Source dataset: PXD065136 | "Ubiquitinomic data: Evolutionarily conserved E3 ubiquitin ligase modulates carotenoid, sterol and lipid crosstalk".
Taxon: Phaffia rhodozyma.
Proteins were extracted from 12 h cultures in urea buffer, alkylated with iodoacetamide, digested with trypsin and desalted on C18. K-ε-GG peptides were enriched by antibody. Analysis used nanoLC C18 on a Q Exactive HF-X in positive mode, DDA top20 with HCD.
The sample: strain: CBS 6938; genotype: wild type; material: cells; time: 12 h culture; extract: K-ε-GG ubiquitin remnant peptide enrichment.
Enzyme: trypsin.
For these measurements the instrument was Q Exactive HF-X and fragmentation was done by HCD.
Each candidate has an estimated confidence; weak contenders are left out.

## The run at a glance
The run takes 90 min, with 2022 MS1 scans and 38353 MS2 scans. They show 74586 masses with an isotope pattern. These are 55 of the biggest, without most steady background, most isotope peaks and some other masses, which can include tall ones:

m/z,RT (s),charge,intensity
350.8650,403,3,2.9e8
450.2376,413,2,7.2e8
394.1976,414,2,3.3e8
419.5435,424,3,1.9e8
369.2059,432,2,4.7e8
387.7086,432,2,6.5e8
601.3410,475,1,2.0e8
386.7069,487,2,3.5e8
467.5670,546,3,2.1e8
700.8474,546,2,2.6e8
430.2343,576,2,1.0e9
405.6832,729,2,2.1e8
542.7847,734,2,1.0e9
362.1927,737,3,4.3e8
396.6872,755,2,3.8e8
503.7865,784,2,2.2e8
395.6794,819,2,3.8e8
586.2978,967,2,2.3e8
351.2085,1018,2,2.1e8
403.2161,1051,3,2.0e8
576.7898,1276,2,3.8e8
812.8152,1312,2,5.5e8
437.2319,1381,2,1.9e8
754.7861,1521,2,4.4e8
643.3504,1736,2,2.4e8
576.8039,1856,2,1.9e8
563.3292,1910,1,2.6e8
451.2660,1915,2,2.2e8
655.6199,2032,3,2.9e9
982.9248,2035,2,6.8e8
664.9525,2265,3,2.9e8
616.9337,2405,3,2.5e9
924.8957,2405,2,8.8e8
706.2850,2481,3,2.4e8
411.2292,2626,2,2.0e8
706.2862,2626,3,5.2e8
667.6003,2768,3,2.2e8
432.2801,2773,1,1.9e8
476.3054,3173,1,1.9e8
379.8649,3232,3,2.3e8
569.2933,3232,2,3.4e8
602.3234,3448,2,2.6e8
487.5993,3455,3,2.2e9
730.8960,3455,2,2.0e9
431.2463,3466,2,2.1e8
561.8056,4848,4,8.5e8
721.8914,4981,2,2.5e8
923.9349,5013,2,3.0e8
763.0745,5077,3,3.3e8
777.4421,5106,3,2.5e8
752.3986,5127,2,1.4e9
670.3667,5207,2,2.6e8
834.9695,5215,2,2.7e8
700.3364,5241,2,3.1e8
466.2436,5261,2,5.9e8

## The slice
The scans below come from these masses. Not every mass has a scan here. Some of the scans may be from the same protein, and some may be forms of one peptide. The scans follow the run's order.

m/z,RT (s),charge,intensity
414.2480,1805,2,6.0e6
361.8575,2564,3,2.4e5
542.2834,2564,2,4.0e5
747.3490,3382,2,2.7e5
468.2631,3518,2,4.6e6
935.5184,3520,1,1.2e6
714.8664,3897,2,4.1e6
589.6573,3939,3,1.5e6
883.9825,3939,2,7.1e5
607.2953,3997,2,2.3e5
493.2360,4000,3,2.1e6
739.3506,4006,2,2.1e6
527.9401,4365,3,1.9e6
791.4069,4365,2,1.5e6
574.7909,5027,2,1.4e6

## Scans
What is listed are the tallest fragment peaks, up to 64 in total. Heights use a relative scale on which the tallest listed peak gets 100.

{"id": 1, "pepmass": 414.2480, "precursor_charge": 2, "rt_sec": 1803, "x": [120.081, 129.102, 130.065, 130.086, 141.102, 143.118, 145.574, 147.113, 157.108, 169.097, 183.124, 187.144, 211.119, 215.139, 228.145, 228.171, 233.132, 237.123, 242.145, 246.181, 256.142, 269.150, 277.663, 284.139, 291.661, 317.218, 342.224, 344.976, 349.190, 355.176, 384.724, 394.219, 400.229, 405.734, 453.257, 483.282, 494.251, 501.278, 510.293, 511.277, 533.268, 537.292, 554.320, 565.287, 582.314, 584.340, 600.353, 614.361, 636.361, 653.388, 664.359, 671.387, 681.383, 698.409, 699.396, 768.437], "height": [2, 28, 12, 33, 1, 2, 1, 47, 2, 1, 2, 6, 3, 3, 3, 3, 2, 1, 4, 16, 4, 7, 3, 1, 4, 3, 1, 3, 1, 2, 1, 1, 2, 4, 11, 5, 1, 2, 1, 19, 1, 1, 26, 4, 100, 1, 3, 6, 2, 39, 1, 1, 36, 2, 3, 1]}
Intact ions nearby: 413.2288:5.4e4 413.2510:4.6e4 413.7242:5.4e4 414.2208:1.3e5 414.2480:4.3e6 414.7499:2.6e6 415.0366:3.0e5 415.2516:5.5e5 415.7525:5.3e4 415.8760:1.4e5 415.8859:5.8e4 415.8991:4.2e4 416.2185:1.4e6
Candidate sequences: {"RAPWAVK": "very high"}
Source protein: 60s ribosomal protein l31 (A0A0F7SMD5, Phaffia rhodozyma)
Fragment annotation: y1-H2O (129.102) | y1-NH3 (130.086) | internal AP-CO (141.102) | y1 (147.113) | internal AP (169.097) | b2-NH3 (211.119) | b2 (228.145) | y2-H2O (228.171) | y2 (246.181) | b4^2+ (256.142) | internal PW (284.139) | b5^2+ (291.661) | y3 (317.218) | internal APW (355.176) | parent-NH3^2+ (405.734) | a4 (483.282) | b4-NH3 (494.251) | b4 (511.277) | a5 (554.320) | b5-NH3 (565.287) | b5 (582.314) | y5 (600.353) | a6 (653.388) | b6-NH3 (664.359) | y6 (671.387) | b6 (681.383)

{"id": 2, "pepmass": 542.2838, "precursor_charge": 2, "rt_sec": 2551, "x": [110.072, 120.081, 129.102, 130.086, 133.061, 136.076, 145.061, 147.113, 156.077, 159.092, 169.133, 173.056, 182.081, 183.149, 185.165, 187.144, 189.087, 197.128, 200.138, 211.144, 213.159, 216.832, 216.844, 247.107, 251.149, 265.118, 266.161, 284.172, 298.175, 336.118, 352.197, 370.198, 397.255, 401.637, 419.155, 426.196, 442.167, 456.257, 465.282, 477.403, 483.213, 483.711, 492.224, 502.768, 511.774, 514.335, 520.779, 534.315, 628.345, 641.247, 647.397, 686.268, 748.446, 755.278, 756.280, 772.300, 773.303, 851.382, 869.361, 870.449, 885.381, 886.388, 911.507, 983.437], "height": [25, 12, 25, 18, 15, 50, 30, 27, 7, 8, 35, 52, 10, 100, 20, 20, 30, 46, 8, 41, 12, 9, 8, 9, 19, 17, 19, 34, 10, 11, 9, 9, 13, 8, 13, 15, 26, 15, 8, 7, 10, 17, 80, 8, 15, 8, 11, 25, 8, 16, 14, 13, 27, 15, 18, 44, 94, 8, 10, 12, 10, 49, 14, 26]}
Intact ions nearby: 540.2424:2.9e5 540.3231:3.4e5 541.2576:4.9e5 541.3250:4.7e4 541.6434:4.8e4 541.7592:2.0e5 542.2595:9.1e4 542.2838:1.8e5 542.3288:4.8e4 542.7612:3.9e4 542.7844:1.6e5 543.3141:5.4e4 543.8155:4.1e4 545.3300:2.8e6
Candidate sequences: {"[Carbamyl]-EYTIHLHK": "high"}
Source protein: 60s ribosomal protein l31 (A0A0F7SMD5, Phaffia rhodozyma)
Fragment annotation: H immonium (110.072) | y1-H2O (129.102) | y1-NH3 (130.086) | Y immonium (136.076) | a1 (145.061) | y1 (147.113) | b1 (173.056) | y2-H2O (266.161) | y2 (284.172) | b2 (336.118) | internal TIH (352.197) | y3 (397.255) | b3-H2O (419.155) | y7^2+ (456.257) | internal TIHL (465.282) | y4 (534.315) | y5 (647.397) | y6 (748.446) | y7 (911.507)

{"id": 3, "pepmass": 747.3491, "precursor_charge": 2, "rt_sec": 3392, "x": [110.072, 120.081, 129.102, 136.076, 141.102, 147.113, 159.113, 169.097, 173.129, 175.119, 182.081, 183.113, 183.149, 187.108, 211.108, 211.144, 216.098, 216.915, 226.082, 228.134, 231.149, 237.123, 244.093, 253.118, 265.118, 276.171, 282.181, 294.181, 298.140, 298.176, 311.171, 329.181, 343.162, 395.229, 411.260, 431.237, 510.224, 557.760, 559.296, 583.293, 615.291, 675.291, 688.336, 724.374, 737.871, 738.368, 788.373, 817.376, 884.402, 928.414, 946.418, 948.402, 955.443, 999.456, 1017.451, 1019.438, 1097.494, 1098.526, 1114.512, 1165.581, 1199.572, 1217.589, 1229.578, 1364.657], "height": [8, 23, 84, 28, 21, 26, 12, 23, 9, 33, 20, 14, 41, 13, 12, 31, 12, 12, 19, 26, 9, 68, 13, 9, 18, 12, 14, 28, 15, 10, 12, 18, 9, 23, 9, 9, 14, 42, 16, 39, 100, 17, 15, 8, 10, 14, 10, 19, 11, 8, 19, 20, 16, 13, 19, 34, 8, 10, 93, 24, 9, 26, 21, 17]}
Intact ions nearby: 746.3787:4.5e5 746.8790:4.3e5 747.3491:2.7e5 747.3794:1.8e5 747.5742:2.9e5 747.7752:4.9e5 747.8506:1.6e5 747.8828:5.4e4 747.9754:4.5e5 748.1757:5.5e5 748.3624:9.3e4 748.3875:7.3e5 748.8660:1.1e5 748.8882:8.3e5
Candidate sequences: {"TYPLAC[Carbamidomethyl]LSM[Oxidation]HER": "very high"}
Source protein: Manganese superoxide dismutase (A0A0F7SM69, Phaffia rhodozyma)
Fragment annotation: H immonium (110.072) | Y immonium (136.076) | y1 (175.119) | a2 (237.123) | b2 (265.118) | internal PLA (282.181) | y8^2+ (510.224) | y9-H2O^2+ (557.760) | y10-CH4SO^2+ (583.293) | y10^2+ (615.291) | y5 (675.291) | y6-CH4SO (724.374) | y6 (788.373) | y7-CH4SO (884.402) | y7 (948.402) | y8-CH4SO (955.443) | y8 (1019.438) | y9-H2O (1114.512) | y10-CH4SO (1165.581) | y10 (1229.578)

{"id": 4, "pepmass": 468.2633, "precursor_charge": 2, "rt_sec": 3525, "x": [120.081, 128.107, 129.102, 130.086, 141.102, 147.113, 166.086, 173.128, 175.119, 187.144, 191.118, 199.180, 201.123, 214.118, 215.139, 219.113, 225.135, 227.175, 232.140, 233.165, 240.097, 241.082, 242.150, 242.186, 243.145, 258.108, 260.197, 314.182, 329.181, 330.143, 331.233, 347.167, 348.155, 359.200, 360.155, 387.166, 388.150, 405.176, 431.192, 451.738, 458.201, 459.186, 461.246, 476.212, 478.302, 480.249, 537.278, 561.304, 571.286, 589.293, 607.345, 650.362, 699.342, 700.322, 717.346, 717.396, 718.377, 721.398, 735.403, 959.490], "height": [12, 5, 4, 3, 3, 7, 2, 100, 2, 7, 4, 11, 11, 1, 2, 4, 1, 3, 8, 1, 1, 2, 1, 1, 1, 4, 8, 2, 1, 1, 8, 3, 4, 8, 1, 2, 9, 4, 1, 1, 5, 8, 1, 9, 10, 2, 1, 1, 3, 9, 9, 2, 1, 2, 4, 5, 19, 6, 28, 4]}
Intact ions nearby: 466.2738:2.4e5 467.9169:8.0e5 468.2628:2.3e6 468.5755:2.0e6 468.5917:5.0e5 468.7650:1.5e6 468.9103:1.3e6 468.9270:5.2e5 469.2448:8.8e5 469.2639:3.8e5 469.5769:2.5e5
Candidate sequences: {"SIQEFALK": "very high"}
Source protein: 60s ribosomal protein l31 (A0A0F7SMD5, Phaffia rhodozyma)
Fragment annotation: F immonium (120.081) | y1-H2O (129.102) | y1-NH3 (130.086) | y1 (147.113) | a2 (173.128) | internal FA-CO (191.118) | b2 (201.123) | internal FA (219.113) | internal QE-H2O (240.097) | internal IQ (242.150) | y2-H2O (242.186) | internal QE (258.108) | y2 (260.197) | b3 (329.181) | internal EFA-H2O (330.143) | y3 (331.233) | internal EFA (348.155) | y6-H2O^2+ (359.200) | internal QEF-H2O (387.166) | internal QEF (405.176) | internal QEFA (476.212) | y4 (478.302) | y5 (607.345) | y6-H2O (717.396) | y6-NH3 (718.377) | y6 (735.403)

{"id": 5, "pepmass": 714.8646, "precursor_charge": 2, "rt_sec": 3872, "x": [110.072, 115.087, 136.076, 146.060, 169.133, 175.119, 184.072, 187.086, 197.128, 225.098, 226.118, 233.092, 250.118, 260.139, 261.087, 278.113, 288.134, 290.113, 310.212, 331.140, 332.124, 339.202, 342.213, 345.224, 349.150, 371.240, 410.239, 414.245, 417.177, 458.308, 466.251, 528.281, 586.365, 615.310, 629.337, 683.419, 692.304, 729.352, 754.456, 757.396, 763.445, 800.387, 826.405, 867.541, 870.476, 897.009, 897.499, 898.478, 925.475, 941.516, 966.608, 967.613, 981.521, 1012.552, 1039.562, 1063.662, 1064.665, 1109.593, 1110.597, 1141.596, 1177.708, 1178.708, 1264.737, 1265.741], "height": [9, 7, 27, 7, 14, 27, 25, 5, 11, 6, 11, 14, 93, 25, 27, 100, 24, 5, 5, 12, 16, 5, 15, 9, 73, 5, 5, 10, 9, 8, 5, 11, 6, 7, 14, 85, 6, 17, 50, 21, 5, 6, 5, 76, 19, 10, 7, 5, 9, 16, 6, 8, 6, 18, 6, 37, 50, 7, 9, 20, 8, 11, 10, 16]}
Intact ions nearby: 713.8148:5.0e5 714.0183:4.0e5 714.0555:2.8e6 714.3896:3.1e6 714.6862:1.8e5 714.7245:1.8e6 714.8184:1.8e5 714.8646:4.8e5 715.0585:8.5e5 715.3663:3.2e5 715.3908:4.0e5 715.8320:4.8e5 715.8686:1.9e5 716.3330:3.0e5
Candidate sequences: {"TWEAALQTNPAAR": "very high"}
Source protein: Manganese superoxide dismutase (A0A0F7SM69, Phaffia rhodozyma)
Fragment annotation: y1 (175.119) | a2 (260.139) | b2 (288.134) | y4 (414.245) | b3 (417.177) | y6 (629.337) | y7 (757.396) | b7 (800.387) | y8 (870.476) | y9 (941.516) | y10 (1012.552) | y11 (1141.596)

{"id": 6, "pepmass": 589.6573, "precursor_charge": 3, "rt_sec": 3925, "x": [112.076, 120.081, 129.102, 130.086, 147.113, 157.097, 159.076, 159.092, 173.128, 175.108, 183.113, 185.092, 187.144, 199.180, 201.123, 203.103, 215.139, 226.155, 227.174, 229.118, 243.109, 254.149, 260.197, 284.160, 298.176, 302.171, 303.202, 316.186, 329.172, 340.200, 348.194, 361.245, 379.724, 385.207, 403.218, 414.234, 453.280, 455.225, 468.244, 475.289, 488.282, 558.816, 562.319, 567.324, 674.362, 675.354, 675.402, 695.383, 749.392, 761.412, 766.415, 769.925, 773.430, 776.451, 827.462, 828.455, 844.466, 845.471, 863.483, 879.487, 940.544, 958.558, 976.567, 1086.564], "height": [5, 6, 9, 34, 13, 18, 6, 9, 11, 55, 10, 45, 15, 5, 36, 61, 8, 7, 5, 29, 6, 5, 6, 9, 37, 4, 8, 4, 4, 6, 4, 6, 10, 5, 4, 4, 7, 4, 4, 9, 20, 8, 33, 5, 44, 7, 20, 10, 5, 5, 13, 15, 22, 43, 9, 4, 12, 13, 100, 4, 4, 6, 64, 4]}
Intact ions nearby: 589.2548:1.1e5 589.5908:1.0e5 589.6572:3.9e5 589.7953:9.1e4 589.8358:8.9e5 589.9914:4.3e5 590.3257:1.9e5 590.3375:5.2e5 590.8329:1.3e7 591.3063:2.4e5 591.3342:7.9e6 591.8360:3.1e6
Candidate sequences: {"IDPK[GG]LNQAVWGQGVK": "very high"}
Source protein: 60s ribosomal protein l31 (A0A0F7SMD5, Phaffia rhodozyma)
Fragment annotation: y1-H2O (129.102) | y1-NH3 (130.086) | y1 (147.113) | W immonium (159.092) | a2 (201.123) | b2 (229.118) | internal GQG (243.109) | a3 (298.176) | y3 (303.202) | y6-NH3^2+ (329.172) | y4-NH3 (414.234) | internal PK[GG]L (453.280) | internal DPK[GG] (455.225) | y5 (488.282) | internal PK[GG]LN (567.324) | y6 (674.362) | internal PK[GG]LNQ (695.383) | y13-NH3^2+ (761.412) | internal PK[GG]LNQA (766.415) | y13^2+ (769.925) | y7 (773.430) | y8 (844.466) | y8 isotope (845.471) | y10 (1086.564)
Further peaks fit a co-eluting peptide: TTLSTLSNTLK (2+, m/z 589.84): b2 (203.103) | y2 (260.197) | b3 (316.186) | y3 (361.245) | b4 (403.218) | y4 (475.289) | y5 (562.319) | y6 (675.402) | y7 (776.451) | y8 (863.483) | y9 (976.567)

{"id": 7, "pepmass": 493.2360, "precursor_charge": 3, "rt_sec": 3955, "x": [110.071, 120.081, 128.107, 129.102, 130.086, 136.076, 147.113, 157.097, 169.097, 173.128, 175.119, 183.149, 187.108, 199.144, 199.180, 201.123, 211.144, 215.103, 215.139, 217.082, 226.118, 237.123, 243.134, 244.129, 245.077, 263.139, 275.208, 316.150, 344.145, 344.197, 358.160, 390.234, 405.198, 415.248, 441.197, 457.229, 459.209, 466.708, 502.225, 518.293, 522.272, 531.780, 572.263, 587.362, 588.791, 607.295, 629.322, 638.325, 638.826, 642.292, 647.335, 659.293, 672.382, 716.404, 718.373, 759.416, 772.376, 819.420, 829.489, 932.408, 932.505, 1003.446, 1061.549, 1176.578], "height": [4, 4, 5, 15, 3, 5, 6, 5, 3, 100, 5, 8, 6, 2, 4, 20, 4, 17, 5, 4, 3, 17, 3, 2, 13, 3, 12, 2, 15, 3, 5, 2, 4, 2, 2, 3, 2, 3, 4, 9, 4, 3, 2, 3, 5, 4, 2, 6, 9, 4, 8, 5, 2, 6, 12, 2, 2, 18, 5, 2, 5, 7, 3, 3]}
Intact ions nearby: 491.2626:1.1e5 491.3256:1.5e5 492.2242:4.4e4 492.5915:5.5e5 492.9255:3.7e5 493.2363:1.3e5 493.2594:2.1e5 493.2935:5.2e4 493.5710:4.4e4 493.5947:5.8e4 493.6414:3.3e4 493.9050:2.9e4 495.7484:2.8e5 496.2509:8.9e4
Relative to scan 3, the neutral mass is about 16.00 Da lighter. The peaks in common include that scan's y1. Shifted by that mass, divided by the ion's charge: scan 3's y5 to 659.293, y6 to 772.376, y7 to 932.408, y8 to 1003.446, y8^2+ to 502.225.
Candidate sequences: {"TYPLAC[Carbamidomethyl]LSMHER": "very high"}
Source protein: Manganese superoxide dismutase (A0A0F7SM69, Phaffia rhodozyma)
Fragment annotation: H immonium (110.071) | Y immonium (136.076) | y1 (175.119) | a2 (237.123) | y10^3+ (405.198) | y7^2+ (466.708) | y8^2+ (502.225) | y4 (572.263) | y10^2+ (607.295) | y5 (659.293) | y6 (772.376) | y7 (932.408) | y8 (1003.446)
Further peaks fit a co-eluting peptide: SIVDELTAEGADKK (3+, m/z 492.59): y1 (147.113) | b2 (201.123) | y2 (275.208) | y3 (390.234) | y5 (518.293) | y6 (647.335) | y7 (718.373) | y8 (819.420) | y9 (932.505) | y10 (1061.549) | y11 (1176.578)

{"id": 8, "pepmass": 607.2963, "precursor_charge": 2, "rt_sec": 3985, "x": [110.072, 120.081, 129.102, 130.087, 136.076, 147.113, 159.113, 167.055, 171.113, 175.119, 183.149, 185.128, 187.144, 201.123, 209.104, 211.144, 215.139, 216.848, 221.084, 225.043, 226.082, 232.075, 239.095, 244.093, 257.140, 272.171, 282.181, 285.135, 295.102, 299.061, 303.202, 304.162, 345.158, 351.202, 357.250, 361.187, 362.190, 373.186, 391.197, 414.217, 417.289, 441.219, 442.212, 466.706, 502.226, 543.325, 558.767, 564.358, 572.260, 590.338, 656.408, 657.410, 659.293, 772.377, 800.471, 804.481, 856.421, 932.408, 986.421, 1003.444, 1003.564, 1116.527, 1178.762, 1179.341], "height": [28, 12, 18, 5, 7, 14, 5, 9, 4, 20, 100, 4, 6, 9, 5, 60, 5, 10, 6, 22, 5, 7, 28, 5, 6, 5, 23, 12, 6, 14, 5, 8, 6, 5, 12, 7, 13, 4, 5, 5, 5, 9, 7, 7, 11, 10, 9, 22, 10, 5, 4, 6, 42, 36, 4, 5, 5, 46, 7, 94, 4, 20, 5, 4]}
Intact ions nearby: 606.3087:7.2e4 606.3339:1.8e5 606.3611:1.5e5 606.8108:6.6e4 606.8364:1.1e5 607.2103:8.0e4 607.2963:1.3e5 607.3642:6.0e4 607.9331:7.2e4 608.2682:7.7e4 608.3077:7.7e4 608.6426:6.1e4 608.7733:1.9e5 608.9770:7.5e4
Relative to scan 7, the neutral mass is about 264.11 Da lighter. Shared peaks include that scan's y1, y4, y5, y6, y7, y7^2+, y8 and y8^2+.
Candidate sequences: {"PLAC[Carbamidomethyl]LSMHER": "very high"}
Source protein: Manganese superoxide dismutase (A0A0F7SM69, Phaffia rhodozyma)
Fragment annotation: H immonium (110.072) | y1 (175.119) | a2 (183.149) | internal LA (185.128) | internal LS (201.123) | b2 (211.144) | internal AC[Carbamidomethyl] (232.075) | b3 (282.181) | y2 (304.162) | internal LAC[Carbamidomethyl] (345.158) | a4 (414.217) | y3 (441.219) | b4 (442.212) | y7^2+ (466.706) | y8^2+ (502.226) | y9^2+ (558.767) | y4 (572.260) | y5 (659.293) | y6 (772.377) | y7 (932.408) | y8-NH3 (986.421) | y8 (1003.444) | y9 (1116.527)

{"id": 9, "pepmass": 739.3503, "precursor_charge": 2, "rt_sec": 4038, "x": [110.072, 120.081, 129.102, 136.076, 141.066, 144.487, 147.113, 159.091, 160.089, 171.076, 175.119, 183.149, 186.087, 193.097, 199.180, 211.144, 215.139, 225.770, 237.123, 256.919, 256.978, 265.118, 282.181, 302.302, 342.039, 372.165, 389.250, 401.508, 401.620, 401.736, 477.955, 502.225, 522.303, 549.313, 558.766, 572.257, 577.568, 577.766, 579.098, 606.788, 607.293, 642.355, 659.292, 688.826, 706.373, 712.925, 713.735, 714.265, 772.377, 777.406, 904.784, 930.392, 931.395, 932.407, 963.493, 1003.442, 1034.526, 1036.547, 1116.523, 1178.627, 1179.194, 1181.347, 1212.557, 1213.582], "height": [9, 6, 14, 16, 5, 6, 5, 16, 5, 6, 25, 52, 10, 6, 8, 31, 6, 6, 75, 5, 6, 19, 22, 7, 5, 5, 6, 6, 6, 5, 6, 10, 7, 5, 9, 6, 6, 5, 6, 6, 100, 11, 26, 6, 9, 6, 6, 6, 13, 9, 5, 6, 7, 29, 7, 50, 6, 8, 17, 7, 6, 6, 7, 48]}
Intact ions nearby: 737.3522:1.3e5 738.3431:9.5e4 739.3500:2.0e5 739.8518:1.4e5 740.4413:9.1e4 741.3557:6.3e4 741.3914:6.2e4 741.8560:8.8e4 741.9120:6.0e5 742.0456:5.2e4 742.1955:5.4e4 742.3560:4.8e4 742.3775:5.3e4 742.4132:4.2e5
Same neutral mass as scan 7, in a different charge state. Recurring here: scan 7's y1, y4, y5, y6, y7, y8, y8^2+ and y10^2+.
Candidate sequences: {"TYPLAC[Carbamidomethyl]LSMHER": "very high"}
Source protein: Manganese superoxide dismutase (A0A0F7SM69, Phaffia rhodozyma)
Fragment annotation: H immonium (110.072) | Y immonium (136.076) | y1 (175.119) | internal PL-CO (183.149) | internal PL (211.144) | a2 (237.123) | b2 (265.118) | internal PLA (282.181) | y8^2+ (502.225) | y9^2+ (558.766) | y4 (572.257) | y10^2+ (607.293) | y5 (659.292) | y11^2+ (688.826) | y6 (772.377) | y7 (932.407) | y8 (1003.442) | y9 (1116.523) | y10 (1213.582)

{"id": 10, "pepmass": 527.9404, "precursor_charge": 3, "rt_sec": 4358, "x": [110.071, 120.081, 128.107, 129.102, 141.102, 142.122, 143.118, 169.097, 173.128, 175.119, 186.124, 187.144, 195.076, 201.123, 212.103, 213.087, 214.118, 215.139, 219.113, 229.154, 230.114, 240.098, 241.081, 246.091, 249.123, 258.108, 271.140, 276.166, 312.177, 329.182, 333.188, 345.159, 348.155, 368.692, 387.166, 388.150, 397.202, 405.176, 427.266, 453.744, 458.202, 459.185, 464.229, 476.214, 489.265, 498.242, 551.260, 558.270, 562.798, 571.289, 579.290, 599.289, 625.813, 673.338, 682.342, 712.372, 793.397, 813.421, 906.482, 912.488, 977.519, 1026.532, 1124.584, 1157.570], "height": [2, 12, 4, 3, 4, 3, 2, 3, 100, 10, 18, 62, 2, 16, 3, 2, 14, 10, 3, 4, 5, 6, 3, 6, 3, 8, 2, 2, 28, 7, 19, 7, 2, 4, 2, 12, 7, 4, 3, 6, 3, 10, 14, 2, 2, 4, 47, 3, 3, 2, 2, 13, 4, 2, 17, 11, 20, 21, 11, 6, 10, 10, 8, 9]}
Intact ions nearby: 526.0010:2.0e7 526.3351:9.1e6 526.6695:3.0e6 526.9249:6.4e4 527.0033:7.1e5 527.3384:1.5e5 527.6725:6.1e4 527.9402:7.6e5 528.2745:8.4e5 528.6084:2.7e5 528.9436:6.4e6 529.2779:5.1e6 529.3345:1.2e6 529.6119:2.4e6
Against scan 4, this peptide measures about 646.29 Da heavier. The peaks in common include scan 4's b2 and b3. Moved by the same mass: that scan's y1 to 793.397 (y6 here), y2 to 906.482 (y7 here), y3 to 977.519 (y8 here), y4 to 1124.584 (y9 here).
Candidate sequences: {"SIQEFALK[GG]SMGTR": "very high"}
Source protein: 60s ribosomal protein l31 (A0A0F7SMD5, Phaffia rhodozyma)
Fragment annotation: F immonium (120.081) | a2 (173.128) | y1 (175.119) | b2 (201.123) | internal FA (219.113) | internal QE-CO (230.114) | internal QE-H2O (240.098) | internal QE (258.108) | y2 (276.166) | b3 (329.182) | y3 (333.188) | internal EFA (348.155) | internal QEF-H2O (387.166) | y6^2+ (397.202) | internal QEF (405.176) | internal ALK[GG] (427.266) | y7^2+ (453.744) | y4 (464.229) | internal QEFA (476.214) | y8^2+ (489.265) | y5 (551.260) | y9^2+ (562.798) | y11-H2O^2+ (682.342) | y6 (793.397) | y7 (906.482) | y8 (977.519) | y9 (1124.584)

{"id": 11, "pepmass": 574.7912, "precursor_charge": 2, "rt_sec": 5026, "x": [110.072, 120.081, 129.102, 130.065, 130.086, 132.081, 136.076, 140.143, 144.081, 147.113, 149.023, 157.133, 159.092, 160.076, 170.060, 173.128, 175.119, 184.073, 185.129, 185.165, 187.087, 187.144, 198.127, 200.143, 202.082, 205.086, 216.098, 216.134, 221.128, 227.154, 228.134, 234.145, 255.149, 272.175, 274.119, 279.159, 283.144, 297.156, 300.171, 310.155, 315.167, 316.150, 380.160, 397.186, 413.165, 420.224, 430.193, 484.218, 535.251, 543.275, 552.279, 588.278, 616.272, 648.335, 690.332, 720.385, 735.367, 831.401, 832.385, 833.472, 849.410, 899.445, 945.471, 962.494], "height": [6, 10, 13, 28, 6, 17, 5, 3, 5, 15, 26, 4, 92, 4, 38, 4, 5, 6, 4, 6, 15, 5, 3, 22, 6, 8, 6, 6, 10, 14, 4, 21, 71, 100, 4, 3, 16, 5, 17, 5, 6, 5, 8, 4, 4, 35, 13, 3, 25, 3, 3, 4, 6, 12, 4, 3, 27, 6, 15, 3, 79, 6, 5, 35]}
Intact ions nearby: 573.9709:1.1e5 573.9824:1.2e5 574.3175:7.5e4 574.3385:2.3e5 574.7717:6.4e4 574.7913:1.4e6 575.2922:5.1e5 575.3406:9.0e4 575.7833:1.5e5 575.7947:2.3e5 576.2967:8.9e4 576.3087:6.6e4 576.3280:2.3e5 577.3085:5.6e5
Candidate sequences: {"WLNSLDWSK": "very high"}
Source protein: Manganese superoxide dismutase (A0A0F7SM69, Phaffia rhodozyma)
Fragment annotation: y1-H2O (129.102) | y1-NH3 (130.086) | y1 (147.113) | W immonium (159.092) | internal NS-H2O (184.073) | internal NS (202.082) | y2-H2O (216.134) | internal LN (228.134) | y2 (234.145) | a2 (272.175) | internal WS (274.119) | internal LNS-H2O (297.156) | b2 (300.171) | internal LNS (315.167) | internal SLD (316.150) | b3-NH3 (397.186) | y3 (420.224) | internal NSLD (430.193) | b4-NH3 (484.218) | y4 (535.251) | y5 (648.335) | y6 (735.367) | y7-H2O (831.401) | y7-NH3 (832.385) | y7 (849.410) | y8-NH3 (945.471) | y8 (962.494)

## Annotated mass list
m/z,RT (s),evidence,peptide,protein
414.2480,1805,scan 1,RAPWAVK,60s ribosomal protein l31 (A0A0F7SMD5)
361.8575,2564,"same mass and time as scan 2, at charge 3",[Carbamyl]-EYTIHLHK,60s ribosomal protein l31 (A0A0F7SMD5)
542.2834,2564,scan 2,[Carbamyl]-EYTIHLHK,60s ribosomal protein l31 (A0A0F7SMD5)
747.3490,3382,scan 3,TYPLAC[Carbamidomethyl]LSM[Oxidation]HER,Manganese superoxide dismutase (A0A0F7SM69)
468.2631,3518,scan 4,SIQEFALK,60s ribosomal protein l31 (A0A0F7SMD5)
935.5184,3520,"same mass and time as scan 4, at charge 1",SIQEFALK,60s ribosomal protein l31 (A0A0F7SMD5)
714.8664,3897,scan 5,TWEAALQTNPAAR,Manganese superoxide dismutase (A0A0F7SM69)
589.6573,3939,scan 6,IDPK[GG]LNQAVWGQGVK,60s ribosomal protein l31 (A0A0F7SMD5)
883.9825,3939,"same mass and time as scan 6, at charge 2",IDPK[GG]LNQAVWGQGVK,60s ribosomal protein l31 (A0A0F7SMD5)
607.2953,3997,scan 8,PLAC[Carbamidomethyl]LSMHER,Manganese superoxide dismutase (A0A0F7SM69)
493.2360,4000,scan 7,TYPLAC[Carbamidomethyl]LSMHER,Manganese superoxide dismutase (A0A0F7SM69)
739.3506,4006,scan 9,TYPLAC[Carbamidomethyl]LSMHER,Manganese superoxide dismutase (A0A0F7SM69)
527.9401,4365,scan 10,SIQEFALK[GG]SMGTR,60s ribosomal protein l31 (A0A0F7SMD5)
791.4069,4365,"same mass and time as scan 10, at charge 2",SIQEFALK[GG]SMGTR,60s ribosomal protein l31 (A0A0F7SMD5)
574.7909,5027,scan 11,WLNSLDWSK,Manganese superoxide dismutase (A0A0F7SM69)

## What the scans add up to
- Scans 1, 2, 4, 6 and 10: 5 peptides of 60s ribosomal protein l31 (A0A0F7SMD5, Phaffia rhodozyma). These scans cover residues 82-89, 99-118 and 122-136 of its 184 residues.
- Scans 3, 5, 7, 8, 9 and 11: 4 peptides of Manganese superoxide dismutase (A0A0F7SM69, Phaffia rhodozyma). These scans cover residues 231-243, 262-273 and 325-333 of its 412 residues.